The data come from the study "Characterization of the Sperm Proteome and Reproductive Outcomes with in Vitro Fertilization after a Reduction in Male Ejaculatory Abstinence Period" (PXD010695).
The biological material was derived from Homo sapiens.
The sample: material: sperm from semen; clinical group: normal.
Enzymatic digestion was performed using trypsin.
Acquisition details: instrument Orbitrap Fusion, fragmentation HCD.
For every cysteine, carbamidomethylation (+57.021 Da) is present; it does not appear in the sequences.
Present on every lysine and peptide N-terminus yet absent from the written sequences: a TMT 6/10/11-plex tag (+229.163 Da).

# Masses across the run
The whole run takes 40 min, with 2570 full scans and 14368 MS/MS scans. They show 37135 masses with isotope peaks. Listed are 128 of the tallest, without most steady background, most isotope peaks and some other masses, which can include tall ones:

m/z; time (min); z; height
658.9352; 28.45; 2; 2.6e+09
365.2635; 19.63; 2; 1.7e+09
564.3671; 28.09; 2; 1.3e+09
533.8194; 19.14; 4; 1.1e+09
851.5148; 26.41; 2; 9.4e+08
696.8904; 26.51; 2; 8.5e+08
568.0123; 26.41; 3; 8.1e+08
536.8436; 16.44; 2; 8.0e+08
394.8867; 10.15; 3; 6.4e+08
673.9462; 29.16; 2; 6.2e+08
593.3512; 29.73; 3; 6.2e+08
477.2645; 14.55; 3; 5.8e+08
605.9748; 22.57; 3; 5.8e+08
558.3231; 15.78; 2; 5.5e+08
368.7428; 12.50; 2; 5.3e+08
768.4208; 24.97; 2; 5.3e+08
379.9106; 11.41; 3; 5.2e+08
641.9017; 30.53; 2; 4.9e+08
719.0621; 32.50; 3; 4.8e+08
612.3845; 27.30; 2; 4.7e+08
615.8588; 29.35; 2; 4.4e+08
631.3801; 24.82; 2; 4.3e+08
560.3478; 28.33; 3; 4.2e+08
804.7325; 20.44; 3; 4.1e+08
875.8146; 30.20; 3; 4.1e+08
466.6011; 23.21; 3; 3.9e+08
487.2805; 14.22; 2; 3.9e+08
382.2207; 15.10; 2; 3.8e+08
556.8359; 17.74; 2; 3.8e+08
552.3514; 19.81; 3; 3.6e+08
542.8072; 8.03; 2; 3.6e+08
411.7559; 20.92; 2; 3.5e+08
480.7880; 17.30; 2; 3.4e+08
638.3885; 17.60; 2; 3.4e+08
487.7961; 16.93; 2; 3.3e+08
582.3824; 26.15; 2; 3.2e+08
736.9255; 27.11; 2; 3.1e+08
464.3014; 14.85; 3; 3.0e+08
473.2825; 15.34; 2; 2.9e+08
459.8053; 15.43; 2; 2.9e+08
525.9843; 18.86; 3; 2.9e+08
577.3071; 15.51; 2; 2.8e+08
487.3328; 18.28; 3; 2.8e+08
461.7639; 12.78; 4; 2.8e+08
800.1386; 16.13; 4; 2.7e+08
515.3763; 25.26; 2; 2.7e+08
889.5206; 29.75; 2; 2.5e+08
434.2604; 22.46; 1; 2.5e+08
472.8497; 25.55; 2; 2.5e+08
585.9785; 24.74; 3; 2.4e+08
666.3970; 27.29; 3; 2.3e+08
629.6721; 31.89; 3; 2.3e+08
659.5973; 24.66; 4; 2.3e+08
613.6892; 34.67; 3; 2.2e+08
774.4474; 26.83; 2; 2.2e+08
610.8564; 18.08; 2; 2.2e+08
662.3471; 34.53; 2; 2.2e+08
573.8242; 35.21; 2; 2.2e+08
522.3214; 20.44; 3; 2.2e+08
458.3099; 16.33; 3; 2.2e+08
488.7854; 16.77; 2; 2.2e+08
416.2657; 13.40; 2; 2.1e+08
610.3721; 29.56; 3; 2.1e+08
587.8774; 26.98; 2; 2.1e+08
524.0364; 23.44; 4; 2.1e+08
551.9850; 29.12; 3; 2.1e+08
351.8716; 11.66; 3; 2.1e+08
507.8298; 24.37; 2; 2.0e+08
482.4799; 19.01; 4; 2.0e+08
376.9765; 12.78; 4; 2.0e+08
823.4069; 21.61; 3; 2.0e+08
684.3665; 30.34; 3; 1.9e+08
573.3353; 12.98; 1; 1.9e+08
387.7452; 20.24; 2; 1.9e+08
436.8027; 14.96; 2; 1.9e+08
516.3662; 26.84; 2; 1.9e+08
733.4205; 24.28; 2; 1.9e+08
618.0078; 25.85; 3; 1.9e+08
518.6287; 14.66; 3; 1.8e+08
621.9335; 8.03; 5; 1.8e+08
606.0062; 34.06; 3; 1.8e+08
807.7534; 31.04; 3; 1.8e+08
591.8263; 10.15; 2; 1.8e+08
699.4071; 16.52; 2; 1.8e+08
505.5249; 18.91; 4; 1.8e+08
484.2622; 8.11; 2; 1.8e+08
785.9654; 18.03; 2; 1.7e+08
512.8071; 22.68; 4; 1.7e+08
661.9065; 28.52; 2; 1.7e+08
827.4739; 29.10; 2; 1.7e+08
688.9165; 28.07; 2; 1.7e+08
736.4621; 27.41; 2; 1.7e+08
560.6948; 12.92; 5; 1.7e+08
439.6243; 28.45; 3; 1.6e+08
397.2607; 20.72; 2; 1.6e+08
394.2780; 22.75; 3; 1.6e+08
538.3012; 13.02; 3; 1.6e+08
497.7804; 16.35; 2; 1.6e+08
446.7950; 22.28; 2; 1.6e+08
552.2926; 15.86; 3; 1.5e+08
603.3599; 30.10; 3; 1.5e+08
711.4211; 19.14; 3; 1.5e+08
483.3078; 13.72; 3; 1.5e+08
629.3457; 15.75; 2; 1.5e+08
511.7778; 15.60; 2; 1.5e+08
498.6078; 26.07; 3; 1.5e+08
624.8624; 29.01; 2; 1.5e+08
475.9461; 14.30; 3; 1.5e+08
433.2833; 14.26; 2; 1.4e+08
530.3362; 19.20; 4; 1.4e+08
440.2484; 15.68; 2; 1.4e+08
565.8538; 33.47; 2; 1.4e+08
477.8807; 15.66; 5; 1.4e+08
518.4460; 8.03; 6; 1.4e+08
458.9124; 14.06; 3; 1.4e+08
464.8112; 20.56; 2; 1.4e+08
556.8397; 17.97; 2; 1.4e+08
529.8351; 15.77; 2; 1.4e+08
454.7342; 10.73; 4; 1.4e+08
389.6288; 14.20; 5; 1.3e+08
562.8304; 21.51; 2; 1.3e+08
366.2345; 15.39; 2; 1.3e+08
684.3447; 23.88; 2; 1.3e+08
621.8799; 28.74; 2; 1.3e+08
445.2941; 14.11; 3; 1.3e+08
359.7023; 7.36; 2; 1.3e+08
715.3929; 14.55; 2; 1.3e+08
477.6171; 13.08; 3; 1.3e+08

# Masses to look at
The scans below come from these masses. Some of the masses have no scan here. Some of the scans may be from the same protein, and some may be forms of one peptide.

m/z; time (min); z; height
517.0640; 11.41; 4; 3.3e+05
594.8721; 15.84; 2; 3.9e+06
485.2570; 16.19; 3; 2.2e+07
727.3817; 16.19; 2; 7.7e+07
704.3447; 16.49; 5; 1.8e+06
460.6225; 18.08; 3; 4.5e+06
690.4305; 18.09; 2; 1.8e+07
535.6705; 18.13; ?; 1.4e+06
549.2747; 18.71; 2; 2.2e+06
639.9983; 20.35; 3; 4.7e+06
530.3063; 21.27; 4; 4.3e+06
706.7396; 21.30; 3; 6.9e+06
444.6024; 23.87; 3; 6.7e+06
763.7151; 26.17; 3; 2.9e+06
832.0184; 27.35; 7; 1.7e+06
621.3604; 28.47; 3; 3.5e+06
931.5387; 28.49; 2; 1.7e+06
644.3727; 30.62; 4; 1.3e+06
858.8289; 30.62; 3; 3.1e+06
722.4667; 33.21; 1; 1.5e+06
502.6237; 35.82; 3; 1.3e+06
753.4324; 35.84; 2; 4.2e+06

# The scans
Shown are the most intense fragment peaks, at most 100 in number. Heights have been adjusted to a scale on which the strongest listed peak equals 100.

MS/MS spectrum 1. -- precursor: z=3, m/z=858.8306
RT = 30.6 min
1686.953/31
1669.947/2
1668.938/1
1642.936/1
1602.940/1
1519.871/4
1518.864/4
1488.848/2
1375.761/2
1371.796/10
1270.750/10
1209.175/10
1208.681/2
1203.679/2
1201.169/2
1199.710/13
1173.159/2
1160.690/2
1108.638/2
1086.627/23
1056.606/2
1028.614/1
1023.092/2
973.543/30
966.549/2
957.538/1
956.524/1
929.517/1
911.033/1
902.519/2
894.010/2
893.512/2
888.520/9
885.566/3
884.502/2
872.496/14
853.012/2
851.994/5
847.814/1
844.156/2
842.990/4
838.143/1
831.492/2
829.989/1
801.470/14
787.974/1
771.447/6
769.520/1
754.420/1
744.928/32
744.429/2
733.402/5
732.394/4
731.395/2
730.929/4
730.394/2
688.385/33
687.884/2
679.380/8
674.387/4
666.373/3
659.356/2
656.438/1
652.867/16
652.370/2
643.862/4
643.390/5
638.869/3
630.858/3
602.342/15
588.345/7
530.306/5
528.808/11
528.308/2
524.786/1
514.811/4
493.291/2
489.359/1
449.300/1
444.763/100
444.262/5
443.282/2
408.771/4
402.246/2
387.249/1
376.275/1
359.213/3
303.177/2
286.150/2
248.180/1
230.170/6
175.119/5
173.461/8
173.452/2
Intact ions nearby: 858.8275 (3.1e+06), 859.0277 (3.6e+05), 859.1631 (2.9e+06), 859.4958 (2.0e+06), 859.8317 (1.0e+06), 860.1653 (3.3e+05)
Proposed peptide: EGKDPAFTALLTTQLQVQR 99%
Fragment ions: y1+ +R 175.119, y2+ +Q 303.177, y3+ +V 402.246, y4+ +Q 530.306, y5+ +L 643.390, y6+ +Q 771.447, y7+ +T 872.496, y8+ +T 973.543, y9+ +L 1086.627, y10+ +L 1199.710, y11+ +A 1270.750, y12+ +T 1371.796, y13+ +F 1518.864, y15+ +PA 1686.953, y18++ +GKD 1108.638, b1+ +E 359.213, b3++ +GK 387.249, b4+ +D 888.520, b4++ 444.763, b5++ +P 493.291, b6+ +A 1056.606, b6++ 528.808, b7+ +F 1203.679, b7++ 602.342, b8++ +T 652.867, b9+ +A 1375.761, b9++ 688.385, b10+ +L 1488.848, b10++ 744.928, b11++ +L 801.470, b12++ +T 851.994, b13++ +T 902.519, b14++ +Q 966.549, b15++ +L 1023.092, y2-NH3+ 286.150, y6-NH3+ 754.420, y8-NH3+ 956.524, y15-H2O+ 1668.938, b8-H2O++ 643.862, b9-H2O++ 679.380, b12-H2O++ 842.990, b13-H2O++ 893.512, b13-NH3++ 894.010, b14-H2O++ 957.538, a6+ 1028.614, tag ion 230.170, y13+ isotope 1519.871, y15-H2O+ isotope 1669.947

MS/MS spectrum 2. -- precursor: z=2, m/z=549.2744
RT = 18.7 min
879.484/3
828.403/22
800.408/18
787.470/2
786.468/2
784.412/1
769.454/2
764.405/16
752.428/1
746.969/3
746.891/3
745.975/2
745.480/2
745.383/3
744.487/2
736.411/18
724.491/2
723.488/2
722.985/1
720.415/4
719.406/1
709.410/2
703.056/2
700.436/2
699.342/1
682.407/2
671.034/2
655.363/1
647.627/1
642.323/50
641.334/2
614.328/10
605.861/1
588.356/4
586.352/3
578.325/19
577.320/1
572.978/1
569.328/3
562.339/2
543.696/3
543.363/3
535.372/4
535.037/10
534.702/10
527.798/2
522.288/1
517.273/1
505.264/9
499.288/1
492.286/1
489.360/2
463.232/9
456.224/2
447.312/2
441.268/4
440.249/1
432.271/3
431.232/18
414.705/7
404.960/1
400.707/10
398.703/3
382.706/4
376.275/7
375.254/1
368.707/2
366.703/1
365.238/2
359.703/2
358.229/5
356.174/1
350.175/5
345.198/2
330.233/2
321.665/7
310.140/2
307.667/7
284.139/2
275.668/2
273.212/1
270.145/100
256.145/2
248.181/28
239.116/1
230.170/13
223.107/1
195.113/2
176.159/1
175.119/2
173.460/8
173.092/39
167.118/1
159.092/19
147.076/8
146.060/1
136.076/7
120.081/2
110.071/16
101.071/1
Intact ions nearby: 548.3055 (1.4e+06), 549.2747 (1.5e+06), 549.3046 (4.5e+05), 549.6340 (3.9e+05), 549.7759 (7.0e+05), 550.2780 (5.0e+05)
Proposed peptide: QM(ox)HWPPG 95%
Fragment ions: y2+ +PG 173.092, y3+ +P 270.145, y4+ +W 456.224, b1+ +Q 358.229, b2+ +M(ox) 505.264, b3+ +H 642.323, b4+ +W 828.403, b4++ 414.705, b5++ +P 463.232, b2-CH4SO+ 441.268, b3-CH4SO+ 578.325, b4-CH4SO+ 764.405, a1+ 330.233, a3+ 614.328, a4+ 800.408, parent-CH4SO++ 517.273, internal PP-CO 167.118, internal PP 195.113, internal WP-CO 256.145, internal WP 284.139, immonium Q 101.071, immonium H 110.071, immonium W 159.092, tag ion 230.170

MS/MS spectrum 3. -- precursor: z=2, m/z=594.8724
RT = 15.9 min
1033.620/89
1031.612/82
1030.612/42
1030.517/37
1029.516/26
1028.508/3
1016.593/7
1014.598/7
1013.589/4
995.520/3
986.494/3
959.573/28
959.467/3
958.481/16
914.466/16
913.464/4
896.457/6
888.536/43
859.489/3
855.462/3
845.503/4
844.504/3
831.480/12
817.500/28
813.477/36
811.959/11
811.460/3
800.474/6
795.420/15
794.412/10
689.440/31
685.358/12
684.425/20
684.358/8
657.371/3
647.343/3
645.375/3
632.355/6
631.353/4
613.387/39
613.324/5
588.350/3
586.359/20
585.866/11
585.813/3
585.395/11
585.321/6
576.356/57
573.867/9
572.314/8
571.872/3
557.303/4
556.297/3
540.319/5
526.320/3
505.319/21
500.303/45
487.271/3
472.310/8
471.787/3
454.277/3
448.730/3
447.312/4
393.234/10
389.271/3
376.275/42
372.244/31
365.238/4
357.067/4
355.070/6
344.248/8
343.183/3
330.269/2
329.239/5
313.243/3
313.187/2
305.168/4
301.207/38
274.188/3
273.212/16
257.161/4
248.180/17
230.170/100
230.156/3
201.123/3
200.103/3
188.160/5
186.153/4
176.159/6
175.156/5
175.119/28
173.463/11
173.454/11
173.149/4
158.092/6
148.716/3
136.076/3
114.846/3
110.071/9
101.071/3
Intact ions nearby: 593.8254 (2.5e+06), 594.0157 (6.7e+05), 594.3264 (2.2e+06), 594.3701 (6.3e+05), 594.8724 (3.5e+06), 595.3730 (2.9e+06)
Proposed peptide: AAQIAEK 99%
Fragment ions: y1+ +K 376.275, y2+ +E 505.319, y3+ +A 576.356, y4+ +I 689.440, y5+ +Q 817.500, y6+ +A 888.536, b1+ +A 301.207, b2+ +A 372.244, b3+ +Q 500.303, b4+ +I 613.387, b5+ +A 684.425, y5-NH3+ 800.474, a1+ 273.212, a2+ 344.248, a3+ 472.310, a4+ 585.395, parent-H2O++ 585.866, parent-NH3++ 586.359, internal AQI 313.187, immonium Q 101.071, tag ion 230.170
Probable second peptide in the scan: YYGAQTVR/2 at m/z 593.83, with y1+ 175.119, y2+ 274.188, b2+ 556.297, y6+ 631.353, b4+ 684.358, y7+ 794.412, b6+ 913.464

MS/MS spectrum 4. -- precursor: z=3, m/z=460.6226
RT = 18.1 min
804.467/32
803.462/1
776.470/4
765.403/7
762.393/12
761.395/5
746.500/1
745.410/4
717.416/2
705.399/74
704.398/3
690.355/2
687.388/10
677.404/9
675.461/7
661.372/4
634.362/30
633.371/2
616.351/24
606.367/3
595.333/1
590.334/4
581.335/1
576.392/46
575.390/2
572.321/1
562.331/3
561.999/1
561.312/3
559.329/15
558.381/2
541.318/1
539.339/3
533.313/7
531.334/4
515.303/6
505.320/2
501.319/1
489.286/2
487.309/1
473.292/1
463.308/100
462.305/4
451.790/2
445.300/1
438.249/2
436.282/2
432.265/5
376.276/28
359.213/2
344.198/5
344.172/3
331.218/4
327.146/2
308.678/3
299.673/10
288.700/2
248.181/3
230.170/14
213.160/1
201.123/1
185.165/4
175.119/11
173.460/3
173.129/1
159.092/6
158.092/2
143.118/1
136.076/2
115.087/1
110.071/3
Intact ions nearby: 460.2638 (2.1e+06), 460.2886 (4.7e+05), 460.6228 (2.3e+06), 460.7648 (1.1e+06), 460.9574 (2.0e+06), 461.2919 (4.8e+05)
Proposed peptide: TTTTAVISK 99%
Fragment ions: y1+ +K 376.276, y2+ +S 463.308, y3+ +I 576.392, y3++ 288.700, y4+ +V 675.461, y5+ +A 746.500, b1+ +T 331.218, b2+ +T 432.265, b3+ +T 533.313, b4+ +T 634.362, b5+ +A 705.399, b6+ +V 804.467, y2-H2O+ 445.300, y3-H2O+ 558.381, b3-H2O+ 515.303, b4-H2O+ 616.351, b5-H2O+ 687.388, a3+ 505.320, a4+ 606.367, a5+ 677.404, a6+ 776.470, internal IS-CO 173.129, internal VI-CO 185.165, internal IS 201.123, internal VI 213.160, tag ion 230.170

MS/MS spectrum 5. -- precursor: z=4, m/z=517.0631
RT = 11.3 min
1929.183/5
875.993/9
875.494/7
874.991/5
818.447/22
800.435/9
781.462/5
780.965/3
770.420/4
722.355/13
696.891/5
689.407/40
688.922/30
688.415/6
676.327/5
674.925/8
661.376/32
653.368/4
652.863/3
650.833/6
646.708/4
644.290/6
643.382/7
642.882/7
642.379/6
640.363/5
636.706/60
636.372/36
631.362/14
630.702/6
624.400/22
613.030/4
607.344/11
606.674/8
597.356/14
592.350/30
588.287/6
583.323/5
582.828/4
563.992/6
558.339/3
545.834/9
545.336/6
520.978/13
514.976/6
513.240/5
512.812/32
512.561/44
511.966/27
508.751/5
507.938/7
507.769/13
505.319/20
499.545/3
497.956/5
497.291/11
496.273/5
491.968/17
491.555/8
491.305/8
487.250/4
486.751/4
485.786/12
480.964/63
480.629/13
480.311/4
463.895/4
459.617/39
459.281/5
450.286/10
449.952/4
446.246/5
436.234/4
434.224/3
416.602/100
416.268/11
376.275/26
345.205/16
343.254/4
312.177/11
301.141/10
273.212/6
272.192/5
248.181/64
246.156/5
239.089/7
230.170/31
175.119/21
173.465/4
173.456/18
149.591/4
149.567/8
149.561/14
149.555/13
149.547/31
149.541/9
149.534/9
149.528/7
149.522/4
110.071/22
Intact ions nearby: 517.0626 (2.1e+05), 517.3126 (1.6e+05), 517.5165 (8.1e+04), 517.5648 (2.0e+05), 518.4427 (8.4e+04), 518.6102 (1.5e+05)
Proposed peptide: KKSTDEPSEK 90%
Fragment ions: y1+ +K 376.275, y2+ +E 505.319, y3+ +S 592.350, y4+ +P 689.407, y4++ 345.205, y5+ +E 818.447, b5++ 624.400, b5+++ 416.602, b6++ +E 688.922, b6+++ 459.617, b7+++ +P 491.968, b8++ +S 780.965, b8+++ 520.978, b9+++ +E 563.992, y5-H2O+ 800.435, parent-H2O++++ 512.561, parent-NH3++++ 512.812, internal KSTD 661.376, tag ion 230.170, b8++ isotope 781.462

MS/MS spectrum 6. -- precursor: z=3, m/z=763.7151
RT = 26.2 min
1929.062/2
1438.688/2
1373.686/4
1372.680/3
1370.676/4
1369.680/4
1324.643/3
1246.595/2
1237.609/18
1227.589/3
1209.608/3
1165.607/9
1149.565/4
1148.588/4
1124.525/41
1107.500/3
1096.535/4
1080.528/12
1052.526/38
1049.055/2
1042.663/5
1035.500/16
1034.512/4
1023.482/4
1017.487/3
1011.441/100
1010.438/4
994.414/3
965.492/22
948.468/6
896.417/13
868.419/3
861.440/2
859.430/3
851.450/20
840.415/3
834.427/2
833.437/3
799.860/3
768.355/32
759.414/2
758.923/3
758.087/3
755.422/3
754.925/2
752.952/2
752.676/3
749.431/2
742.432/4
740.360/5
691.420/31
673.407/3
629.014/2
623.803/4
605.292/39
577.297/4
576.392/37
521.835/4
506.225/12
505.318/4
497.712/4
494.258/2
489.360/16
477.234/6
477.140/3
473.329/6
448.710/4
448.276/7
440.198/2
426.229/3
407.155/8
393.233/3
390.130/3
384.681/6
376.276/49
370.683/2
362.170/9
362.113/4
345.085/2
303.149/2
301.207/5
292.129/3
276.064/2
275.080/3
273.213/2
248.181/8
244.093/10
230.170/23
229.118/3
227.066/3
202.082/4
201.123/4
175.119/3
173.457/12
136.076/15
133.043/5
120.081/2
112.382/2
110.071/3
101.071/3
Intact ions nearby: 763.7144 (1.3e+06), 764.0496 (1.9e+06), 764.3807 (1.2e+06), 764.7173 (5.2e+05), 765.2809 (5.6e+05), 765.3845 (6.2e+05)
Proposed peptide: SCQYQDLLSNCDSLK 99%
Fragment ions: y1+ +K 376.276, y2+ +L 489.360, y3+ +S 576.392, y4+ +D 691.420, y5+ +C 851.450, y5++ 426.229, y6+ +N 965.492, y7+ +S 1052.526, y8+ +L 1165.607, b2+ +SC 477.234, b3+ +Q 605.292, b4+ +Y 768.355, b5+ +Q 896.417, b6+ +D 1011.441, b7+ +L 1124.525, b8+ +L 1237.609, b9+ +S 1324.643, b10+ +N 1438.688, y4-H2O+ 673.407, y5-H2O+ 833.437, y5-NH3+ 834.427, y6-NH3+ 948.468, y7-H2O+ 1034.512, y7-NH3+ 1035.500, y8-NH3+ 1148.588, b6-NH3+ 994.414, b7-NH3+ 1107.500, a3+ 577.297, a4+ 740.360, a5+ 868.419, a7+ 1096.535, a8+ 1209.608, internal LS 201.123, internal SN 202.082, internal DL 229.118, internal QD 244.093, internal NC 275.080, internal CD 276.064, internal QY 292.129, internal SNC 362.113, internal YQD 407.155, internal SNCD 477.140, immonium Q 101.071, immonium C(cam) 133.043, immonium Y 136.076, tag ion 230.170

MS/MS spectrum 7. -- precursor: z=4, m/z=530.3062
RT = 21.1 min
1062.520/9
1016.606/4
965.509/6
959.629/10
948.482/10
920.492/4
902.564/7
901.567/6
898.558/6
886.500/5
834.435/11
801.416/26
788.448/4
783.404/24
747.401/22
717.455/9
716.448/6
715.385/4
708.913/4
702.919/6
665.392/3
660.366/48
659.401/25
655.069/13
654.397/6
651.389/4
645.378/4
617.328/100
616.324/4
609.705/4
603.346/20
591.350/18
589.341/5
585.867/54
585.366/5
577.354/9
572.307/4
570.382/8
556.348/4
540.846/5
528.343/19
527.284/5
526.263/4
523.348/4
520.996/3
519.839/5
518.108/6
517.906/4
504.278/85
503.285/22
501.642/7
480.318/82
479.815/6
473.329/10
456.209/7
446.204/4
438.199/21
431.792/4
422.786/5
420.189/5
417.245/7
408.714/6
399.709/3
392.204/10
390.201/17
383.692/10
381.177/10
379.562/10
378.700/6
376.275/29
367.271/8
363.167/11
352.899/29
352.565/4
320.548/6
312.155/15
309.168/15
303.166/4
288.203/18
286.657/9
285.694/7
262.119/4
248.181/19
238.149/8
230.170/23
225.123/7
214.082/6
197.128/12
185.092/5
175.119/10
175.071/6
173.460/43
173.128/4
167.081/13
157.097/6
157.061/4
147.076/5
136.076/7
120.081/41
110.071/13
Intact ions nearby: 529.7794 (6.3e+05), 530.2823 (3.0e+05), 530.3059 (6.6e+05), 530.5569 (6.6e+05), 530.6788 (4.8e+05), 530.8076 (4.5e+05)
Proposed peptide: CLNPSFNPPEKK 99%
Fragment ions: y1+ +K 376.275, y2++ +K 367.271, y3++ +E 431.792, y4+ +P 959.629, y4++ 480.318, y4+++ 320.548, y5+++ +P 352.899, y6++ +N 585.867, y7++ +F 659.401, y8++ +S 702.919, b1+ +C 390.201, b2+ +L 503.285, b3+ +N 617.328, b5+ +PS 801.416, b6+ +F 948.482, b7+ +N 1062.520, y3-H2O++ 422.786, y5-H2O++ 519.839, y6-NH3++ 577.354, b5-H2O+ 783.404, a6+ 920.492, internal PS-CO 157.097, internal PS-H2O 167.081, internal PS 185.092, internal FN 262.119, internal NPPE 438.199, internal NPSF 446.204, immonium F 120.081, tag ion 230.170

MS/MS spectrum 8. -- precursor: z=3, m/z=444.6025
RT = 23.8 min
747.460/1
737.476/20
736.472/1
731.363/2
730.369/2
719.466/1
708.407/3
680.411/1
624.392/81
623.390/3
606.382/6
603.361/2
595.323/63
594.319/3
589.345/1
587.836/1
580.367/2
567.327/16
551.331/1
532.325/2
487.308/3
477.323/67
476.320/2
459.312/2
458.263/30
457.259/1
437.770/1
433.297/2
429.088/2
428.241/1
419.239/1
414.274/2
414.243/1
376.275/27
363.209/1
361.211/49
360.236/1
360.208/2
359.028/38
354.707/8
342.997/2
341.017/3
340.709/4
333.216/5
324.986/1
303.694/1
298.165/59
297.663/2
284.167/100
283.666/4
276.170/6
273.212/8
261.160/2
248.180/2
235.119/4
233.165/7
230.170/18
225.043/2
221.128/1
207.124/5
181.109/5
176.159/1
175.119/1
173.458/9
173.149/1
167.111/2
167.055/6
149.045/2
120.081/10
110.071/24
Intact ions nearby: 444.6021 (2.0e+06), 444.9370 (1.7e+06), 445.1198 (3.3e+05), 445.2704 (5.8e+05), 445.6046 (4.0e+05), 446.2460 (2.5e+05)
Proposed peptide: MPHLFTK 99%
Fragment ions: y1+ +K 376.275, y2+ +T 477.323, y3+ +F 624.392, y4+ +L 737.476, y5++ +H 437.770, b1+ +M 361.211, b2+ +P 458.263, b3+ +H 595.323, b3++ 298.165, b4+ +L 708.407, b4++ 354.707, b5++ +F 428.241, y2-H2O+ 459.312, y3-H2O+ 606.382, y3-H2O++ 303.694, y4-H2O+ 719.466, y4-H2O++ 360.236, b5-H2O++ 419.239, a1+ 333.216, a3+ 567.327, a4+ 680.411, internal PH-CO 207.124, internal LF-CO 233.165, internal PH 235.119, internal LF 261.160, immonium H 110.071, immonium F 120.081, tag ion 230.170

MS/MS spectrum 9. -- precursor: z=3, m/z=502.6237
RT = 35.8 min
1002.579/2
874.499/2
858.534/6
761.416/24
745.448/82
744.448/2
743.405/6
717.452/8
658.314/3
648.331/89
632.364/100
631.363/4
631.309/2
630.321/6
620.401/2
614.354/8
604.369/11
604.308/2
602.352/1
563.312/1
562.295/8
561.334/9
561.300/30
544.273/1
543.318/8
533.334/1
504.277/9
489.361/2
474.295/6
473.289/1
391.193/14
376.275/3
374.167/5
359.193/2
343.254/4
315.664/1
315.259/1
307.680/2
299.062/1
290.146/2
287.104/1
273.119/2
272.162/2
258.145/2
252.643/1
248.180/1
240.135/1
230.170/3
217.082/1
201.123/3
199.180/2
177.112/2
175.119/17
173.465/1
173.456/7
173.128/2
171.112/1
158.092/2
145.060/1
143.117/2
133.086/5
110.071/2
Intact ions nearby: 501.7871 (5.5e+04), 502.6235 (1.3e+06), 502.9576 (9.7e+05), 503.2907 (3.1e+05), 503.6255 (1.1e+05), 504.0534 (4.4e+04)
Proposed peptide: LMSALLSGLTDR 99%
Fragment ions: y1+ +R 175.119, y2+ +D 290.146, y3+ +T 391.193, y4+ +L 504.277, y4++ 252.643, y5+ +G 561.300, y6+ +S 648.331, y7+ +L 761.416, y8+ +L 874.499, b1+ +L 343.254, b2+ +M 474.295, b4+ +SA 632.364, b5+ +L 745.448, b6+ +L 858.534, b8+ +SG 1002.579, y1-NH3+ 158.092, y2-NH3+ 273.119, y3-NH3+ 374.167, y5-NH3+ 544.273, y6-H2O+ 630.321, y6-NH3+ 631.309, y6-H2O++ 315.664, y7-H2O+ 743.405, b3-H2O+ 543.318, b4-H2O+ 614.354, a1+ 315.259, a3+ 533.334, a4+ 604.369, a5+ 717.452, internal GL-CO 143.117, internal SG 145.060, internal GL 171.112, internal LS-CO 173.128, internal LS 201.123, internal TD 217.082, internal LSG-H2O 240.135, internal LSG 258.145, internal SAL 272.162, internal SGLT 359.193, tag ion 230.170

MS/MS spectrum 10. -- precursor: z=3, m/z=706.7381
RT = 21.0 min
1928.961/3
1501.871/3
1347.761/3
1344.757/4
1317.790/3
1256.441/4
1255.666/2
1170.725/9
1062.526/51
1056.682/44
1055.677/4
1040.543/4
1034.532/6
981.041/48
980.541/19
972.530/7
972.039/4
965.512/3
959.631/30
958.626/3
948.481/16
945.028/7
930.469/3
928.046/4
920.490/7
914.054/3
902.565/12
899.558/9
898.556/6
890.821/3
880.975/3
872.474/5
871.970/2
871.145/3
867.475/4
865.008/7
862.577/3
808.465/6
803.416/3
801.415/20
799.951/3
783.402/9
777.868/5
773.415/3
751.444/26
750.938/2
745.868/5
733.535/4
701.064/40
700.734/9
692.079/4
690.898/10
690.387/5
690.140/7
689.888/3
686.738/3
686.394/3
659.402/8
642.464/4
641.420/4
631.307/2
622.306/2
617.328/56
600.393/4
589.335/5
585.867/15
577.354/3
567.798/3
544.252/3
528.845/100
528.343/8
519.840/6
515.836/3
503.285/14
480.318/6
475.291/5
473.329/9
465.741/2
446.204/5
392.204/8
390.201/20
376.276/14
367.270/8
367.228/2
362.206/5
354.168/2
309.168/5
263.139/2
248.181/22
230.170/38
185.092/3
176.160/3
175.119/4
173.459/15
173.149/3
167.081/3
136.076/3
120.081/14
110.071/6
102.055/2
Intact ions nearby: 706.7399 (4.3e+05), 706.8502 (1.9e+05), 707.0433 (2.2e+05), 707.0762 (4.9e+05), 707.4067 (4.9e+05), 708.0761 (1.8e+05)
Same neutral mass as scan 7, at another charge and at about the same time. Shared peaks include scan 7's b6+, b7+, y1+, y2++, y4+, y4++, y6++ and y7++.
Proposed peptide: CLNPSFNPPEKK 99%
Fragment ions: y1+ +K 376.276, y2+ +K 733.535, y2++ 367.270, y3+ +E 862.577, y4+ +P 959.631, y4++ 480.318, y5+ +P 1056.682, y5++ 528.845, y6+ +N 1170.725, y6++ 585.867, y7+ +F 1317.790, y7++ 659.402, y9+ +PS 1501.871, y9++ 751.444, y10++ +N 808.465, y11++ +L 865.008, b1+ +C 390.201, b2+ +L 503.285, b3+ +N 617.328, b5+ +PS 801.415, b6+ +F 948.481, b7+ +N 1062.526, b11++ 871.970, y5-H2O++ 519.840, y6-NH3++ 577.354, y10-NH3++ 799.951, b5-H2O+ 783.402, b6-H2O+ 930.469, a1+ 362.206, a2+ 475.291, a3+ 589.335, a5+ 773.415, a6+ 920.490, a7+ 1034.532, parent-H2O+++ 700.734, parent-NH3+++ 701.064, internal PS-H2O 167.081, internal PS 185.092, internal NPSF 446.204, immonium E 102.055, immonium F 120.081, tag ion 230.170

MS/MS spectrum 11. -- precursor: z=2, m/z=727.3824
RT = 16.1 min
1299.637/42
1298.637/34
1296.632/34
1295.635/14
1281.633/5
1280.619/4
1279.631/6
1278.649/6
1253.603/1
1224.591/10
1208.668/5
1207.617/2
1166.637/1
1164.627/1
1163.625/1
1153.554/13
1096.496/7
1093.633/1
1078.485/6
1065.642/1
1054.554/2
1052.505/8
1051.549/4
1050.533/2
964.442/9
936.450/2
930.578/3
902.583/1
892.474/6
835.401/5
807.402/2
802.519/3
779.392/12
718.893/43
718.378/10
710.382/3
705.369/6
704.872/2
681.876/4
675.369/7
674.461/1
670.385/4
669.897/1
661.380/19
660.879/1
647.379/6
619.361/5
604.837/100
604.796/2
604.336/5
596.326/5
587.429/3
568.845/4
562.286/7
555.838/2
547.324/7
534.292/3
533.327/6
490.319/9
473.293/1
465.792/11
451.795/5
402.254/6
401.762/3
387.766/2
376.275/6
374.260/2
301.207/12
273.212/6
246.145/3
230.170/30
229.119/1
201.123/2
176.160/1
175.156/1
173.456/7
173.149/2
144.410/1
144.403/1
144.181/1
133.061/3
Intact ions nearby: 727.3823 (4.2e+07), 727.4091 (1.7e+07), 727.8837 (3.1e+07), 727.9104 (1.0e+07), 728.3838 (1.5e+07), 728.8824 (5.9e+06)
Proposed peptide: ATCLCENK 99%
Fragment ions: y1+ +K 376.275, y2+ +N 490.319, y3+ +E 619.361, y4+ +C 779.392, y5+ +L 892.474, y6+ +C 1052.505, y7+ +T 1153.554, b1+ +A 301.207, b2+ +T 402.254, b3+ +C 562.286, b4+ +L 675.369, b5+ +C 835.401, b6+ +E 964.442, b7+ +N 1078.485, y2-NH3+ 473.293, a1+ 273.212, a2+ 374.260, a3+ 534.292, a4+ 647.379, a5+ 807.402, a6+ 936.450, parent-H2O++ 718.378, tag ion 230.170

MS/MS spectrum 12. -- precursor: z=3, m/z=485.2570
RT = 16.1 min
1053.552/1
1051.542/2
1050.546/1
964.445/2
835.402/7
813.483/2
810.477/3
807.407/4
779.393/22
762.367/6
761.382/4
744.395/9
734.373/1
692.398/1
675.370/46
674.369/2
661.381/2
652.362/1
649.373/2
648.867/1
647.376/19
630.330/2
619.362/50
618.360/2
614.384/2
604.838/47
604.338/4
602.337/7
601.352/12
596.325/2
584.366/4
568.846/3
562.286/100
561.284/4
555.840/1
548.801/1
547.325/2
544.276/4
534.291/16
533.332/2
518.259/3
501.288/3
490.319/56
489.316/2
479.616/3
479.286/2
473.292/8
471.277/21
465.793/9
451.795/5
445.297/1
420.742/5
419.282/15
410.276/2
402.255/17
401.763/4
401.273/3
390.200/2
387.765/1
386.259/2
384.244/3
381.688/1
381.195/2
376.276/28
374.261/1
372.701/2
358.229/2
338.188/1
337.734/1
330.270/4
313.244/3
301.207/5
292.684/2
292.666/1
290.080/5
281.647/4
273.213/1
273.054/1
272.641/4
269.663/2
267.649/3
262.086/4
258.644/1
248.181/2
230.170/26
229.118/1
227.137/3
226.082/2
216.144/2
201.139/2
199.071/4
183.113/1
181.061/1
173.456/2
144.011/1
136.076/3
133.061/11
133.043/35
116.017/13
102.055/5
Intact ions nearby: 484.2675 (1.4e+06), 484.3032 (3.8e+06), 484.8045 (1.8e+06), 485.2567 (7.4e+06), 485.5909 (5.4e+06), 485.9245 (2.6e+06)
The same neutral mass as scan 11, in a different charge state and at about the same time. The peaks in common include that scan's b3+, b4+, b5+, b6+, y1+, y2+, y3+ and y4+.
Proposed peptide: ATCLCENK 99%
Fragment ions: y1+ +K 376.276, y2+ +N 490.319, y3+ +E 619.362, y4+ +C 779.393, y4++ 390.200, b1+ +A 301.207, b2+ +T 402.255, b3+ +C 562.286, b4+ +L 675.370, b5+ +C 835.402, b6+ +E 964.445, y2-NH3+ 473.292, y3-H2O+ 601.352, y3-NH3+ 602.337, y4-H2O+ 761.382, y4-NH3+ 762.367, y4-H2O++ 381.195, y4-NH3++ 381.688, b2-H2O+ 384.244, b3-H2O+ 544.276, a1+ 273.213, a2+ 374.261, a3+ 534.291, a4+ 647.376, a5+ 807.407, internal TC 262.086, internal CE 290.080, immonium E 102.055, immonium C(cam) 133.043, tag ion 230.170

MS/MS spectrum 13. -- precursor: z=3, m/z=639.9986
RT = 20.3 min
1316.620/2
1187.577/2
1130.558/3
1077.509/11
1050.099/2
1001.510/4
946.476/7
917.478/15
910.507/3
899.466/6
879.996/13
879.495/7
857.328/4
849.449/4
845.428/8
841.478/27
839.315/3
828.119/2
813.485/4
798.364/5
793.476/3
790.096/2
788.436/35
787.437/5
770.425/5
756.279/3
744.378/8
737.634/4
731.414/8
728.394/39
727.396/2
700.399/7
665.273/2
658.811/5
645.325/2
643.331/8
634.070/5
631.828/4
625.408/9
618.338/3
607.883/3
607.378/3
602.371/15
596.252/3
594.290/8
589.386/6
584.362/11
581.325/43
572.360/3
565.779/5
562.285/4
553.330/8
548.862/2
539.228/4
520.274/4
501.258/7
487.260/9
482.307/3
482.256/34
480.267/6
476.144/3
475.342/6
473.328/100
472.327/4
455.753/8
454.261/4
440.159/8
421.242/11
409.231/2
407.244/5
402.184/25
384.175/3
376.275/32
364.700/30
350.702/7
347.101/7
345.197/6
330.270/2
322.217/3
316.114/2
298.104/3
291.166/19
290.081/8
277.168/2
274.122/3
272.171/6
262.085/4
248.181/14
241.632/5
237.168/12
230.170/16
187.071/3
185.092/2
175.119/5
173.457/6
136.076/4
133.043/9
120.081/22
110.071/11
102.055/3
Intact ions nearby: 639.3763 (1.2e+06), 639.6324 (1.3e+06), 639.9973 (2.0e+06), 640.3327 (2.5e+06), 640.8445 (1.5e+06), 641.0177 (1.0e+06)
Proposed peptide: DHVFLCEGEEPK 99%
Fragment ions: y1+ +K 376.275, y2+ +P 473.328, y2++ 237.168, y3+ +E 602.371, y4+ +E 731.414, y5+ +G 788.436, y6+ +E 917.478, y7+ +C 1077.509, b1+ +D 345.197, b2+ +H 482.256, b2++ 241.632, b3+ +V 581.325, b3++ 291.166, b4+ +F 728.394, b4++ 364.700, b5+ +L 841.478, b5++ 421.242, b6+ +C 1001.510, b6++ 501.258, b7+ +E 1130.558, b7++ 565.779, b8+ +G 1187.577, b8++ 594.290, b9+ +E 1316.620, b9++ 658.811, y3-H2O+ 584.362, y5-H2O+ 770.425, y6-H2O+ 899.466, a2+ 454.261, a3+ 553.330, a4+ 700.399, a5+ 813.485, internal EG 187.071, internal CE-CO 262.085, internal LC 274.122, internal CE 290.081, internal EGE-H2O 298.104, internal EGE 316.114, internal CEG 347.101, internal CEGE 476.144, immonium E 102.055, immonium H 110.071, immonium F 120.081, immonium C(cam) 133.043, tag ion 230.170

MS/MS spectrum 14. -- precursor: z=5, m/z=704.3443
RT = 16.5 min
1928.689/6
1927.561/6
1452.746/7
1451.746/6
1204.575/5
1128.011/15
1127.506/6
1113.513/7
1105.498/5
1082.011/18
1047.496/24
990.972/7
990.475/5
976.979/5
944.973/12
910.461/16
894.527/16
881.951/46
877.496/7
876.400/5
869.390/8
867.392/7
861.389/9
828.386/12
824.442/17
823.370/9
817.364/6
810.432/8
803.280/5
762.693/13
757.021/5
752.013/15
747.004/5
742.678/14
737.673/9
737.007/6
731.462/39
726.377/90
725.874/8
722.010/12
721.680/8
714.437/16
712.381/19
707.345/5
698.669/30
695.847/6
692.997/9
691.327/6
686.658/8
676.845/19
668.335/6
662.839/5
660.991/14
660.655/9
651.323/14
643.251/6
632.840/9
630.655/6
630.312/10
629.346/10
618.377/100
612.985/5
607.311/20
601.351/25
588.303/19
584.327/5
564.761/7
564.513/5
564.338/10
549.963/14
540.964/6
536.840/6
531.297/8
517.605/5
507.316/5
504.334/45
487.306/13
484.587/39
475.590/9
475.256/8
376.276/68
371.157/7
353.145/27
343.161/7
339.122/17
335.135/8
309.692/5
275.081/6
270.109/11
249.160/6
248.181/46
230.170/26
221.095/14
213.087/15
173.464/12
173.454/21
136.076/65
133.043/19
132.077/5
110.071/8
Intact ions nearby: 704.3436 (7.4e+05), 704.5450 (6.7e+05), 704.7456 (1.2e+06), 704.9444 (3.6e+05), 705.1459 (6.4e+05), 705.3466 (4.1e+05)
Proposed peptide: no reliable match

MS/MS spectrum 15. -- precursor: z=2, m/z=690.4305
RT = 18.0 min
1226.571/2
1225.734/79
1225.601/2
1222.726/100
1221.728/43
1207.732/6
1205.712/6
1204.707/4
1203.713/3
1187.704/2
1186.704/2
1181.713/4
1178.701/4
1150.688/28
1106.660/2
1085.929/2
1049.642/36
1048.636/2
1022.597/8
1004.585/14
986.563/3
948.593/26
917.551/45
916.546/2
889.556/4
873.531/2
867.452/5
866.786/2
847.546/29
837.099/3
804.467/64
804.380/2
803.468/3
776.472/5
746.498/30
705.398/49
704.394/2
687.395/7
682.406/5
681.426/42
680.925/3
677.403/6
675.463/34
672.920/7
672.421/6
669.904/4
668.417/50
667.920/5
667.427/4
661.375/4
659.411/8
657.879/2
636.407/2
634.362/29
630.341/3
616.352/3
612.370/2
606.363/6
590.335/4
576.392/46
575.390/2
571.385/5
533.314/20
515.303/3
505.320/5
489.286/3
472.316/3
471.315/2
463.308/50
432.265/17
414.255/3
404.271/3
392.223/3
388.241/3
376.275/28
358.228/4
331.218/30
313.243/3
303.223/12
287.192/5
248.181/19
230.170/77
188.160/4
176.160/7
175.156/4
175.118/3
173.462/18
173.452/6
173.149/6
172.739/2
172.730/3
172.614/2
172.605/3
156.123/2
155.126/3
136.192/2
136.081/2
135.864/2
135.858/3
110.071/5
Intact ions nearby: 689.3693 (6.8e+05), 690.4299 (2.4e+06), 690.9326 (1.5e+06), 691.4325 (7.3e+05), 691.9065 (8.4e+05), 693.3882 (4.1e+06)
Same neutral mass as scan 4, at another charge and at about the same time. Recurring here: scan 4's b4+, b5+, b6+, y1+, y2+, y3+, y4+ and y5+.
Proposed peptide: TTTTAVISK 99%
Fragment ions: y1+ +K 376.275, y2+ +S 463.308, y3+ +I 576.392, y4+ +V 675.463, y5+ +A 746.498, y6+ +T 847.546, y7+ +T 948.593, y8+ +T 1049.642, b1+ +T 331.218, b2+ +T 432.265, b3+ +T 533.314, b4+ +T 634.362, b5+ +A 705.398, b6+ +V 804.467, b7+ +I 917.551, b8+ +S 1004.585, b2-H2O+ 414.255, b3-H2O+ 515.303, b4-H2O+ 616.352, a1+ 303.223, a2+ 404.271, a3+ 505.320, a4+ 606.363, a5+ 677.403, a6+ 776.472, a7+ 889.556, parent-H2O++ 681.426, tag ion 230.170

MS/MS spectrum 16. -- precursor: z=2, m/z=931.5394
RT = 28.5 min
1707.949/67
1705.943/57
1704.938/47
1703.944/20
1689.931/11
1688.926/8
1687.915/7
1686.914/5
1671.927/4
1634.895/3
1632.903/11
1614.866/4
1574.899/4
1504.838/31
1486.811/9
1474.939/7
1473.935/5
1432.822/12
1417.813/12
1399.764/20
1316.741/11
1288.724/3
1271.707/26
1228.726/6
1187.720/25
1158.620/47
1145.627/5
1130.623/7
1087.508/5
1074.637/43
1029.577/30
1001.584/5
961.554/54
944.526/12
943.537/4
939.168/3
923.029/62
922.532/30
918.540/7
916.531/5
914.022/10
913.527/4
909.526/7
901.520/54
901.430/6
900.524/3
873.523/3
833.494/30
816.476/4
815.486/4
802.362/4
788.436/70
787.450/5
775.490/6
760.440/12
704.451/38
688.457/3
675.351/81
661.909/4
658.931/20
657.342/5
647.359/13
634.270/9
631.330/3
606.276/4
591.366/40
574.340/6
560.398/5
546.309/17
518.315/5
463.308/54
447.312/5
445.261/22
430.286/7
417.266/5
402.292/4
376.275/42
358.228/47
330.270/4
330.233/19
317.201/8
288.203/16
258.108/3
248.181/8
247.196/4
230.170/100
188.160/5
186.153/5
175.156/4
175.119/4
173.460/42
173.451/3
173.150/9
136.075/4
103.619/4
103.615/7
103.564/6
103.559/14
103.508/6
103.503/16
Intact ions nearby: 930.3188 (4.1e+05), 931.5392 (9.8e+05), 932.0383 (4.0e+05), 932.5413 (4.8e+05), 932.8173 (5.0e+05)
Proposed peptide: QSTEILQELQSK 99%
Fragment ions: y1+ +K 376.275, y2+ +S 463.308, y3+ +Q 591.366, y4+ +L 704.451, y5+ +E 833.494, y6+ +Q 961.554, y7+ +L 1074.637, y8+ +I 1187.720, y10+ +TE 1417.813, y11+ +S 1504.838, b1+ +Q 358.228, b2+ +S 445.261, b3+ +T 546.309, b4+ +E 675.351, b5+ +I 788.436, b6+ +L 901.520, b7+ +Q 1029.577, b8+ +E 1158.620, b9+ +L 1271.707, b10+ +Q 1399.764, y3-NH3+ 574.340, y5-H2O+ 815.486, y6-H2O+ 943.537, y6-NH3+ 944.526, b4-H2O+ 657.342, a1+ 330.233, a2+ 417.266, a3+ 518.315, a4+ 647.359, a5+ 760.440, a6+ 873.523, a7+ 1001.584, a8+ 1130.623, parent-H2O++ 922.532, parent-NH3++ 923.029, internal QE 258.108, tag ion 230.170

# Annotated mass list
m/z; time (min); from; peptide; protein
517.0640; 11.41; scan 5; KKSTDEPSEK; FBP1
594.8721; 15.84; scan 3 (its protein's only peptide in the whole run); AAQIAEK; MNS1 (rests on one peptide)
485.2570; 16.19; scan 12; ATCLCENK; CRISP2
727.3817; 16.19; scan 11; ATCLCENK; CRISP2
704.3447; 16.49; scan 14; unknown; -
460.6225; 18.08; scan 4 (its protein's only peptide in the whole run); TTTTAVISK; MVD (rests on one peptide)
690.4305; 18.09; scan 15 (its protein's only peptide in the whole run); TTTTAVISK; MVD (rests on one peptide)
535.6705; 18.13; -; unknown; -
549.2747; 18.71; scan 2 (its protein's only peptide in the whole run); QM(ox)HWPPG; HINT1 (rests on one peptide)
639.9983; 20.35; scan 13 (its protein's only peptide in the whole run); DHVFLCEGEEPK; JPT2 (rests on one peptide)
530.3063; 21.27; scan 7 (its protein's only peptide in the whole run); CLNPSFNPPEKK; FSTL1 (rests on one peptide)
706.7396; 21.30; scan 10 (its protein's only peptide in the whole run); CLNPSFNPPEKK; FSTL1 (rests on one peptide)
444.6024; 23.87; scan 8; MPHLFTK; ECPAS
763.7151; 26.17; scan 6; SCQYQDLLSNCDSLK; CRISP2
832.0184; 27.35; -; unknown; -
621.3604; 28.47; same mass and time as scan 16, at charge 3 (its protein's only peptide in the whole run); QSTEILQELQSK; SH3GL3 (rests on one peptide)
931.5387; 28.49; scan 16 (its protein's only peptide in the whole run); QSTEILQELQSK; SH3GL3 (rests on one peptide)
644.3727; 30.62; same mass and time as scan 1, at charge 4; EGKDPAFTALLTTQLQVQR; CRISP2
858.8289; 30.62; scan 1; EGKDPAFTALLTTQLQVQR; CRISP2
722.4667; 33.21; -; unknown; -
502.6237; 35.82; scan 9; LMSALLSGLTDR; ECPAS
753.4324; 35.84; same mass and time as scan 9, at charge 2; LMSALLSGLTDR; ECPAS

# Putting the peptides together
- Scans 1, 6, 11 and 12: 3 peptides of Cysteine-rich secretory protein 2 (CRISP2, P16562). These scans cover residues 20-38, 204-218 and 234-241 of its 243 residues.
- Scans 8 and 9: 2 peptides of Proteasome adapter and scaffold protein ECM29 (ECPAS, Q5VYK3). These scans cover residues 430-436 and 1401-1412 of its 1845 residues.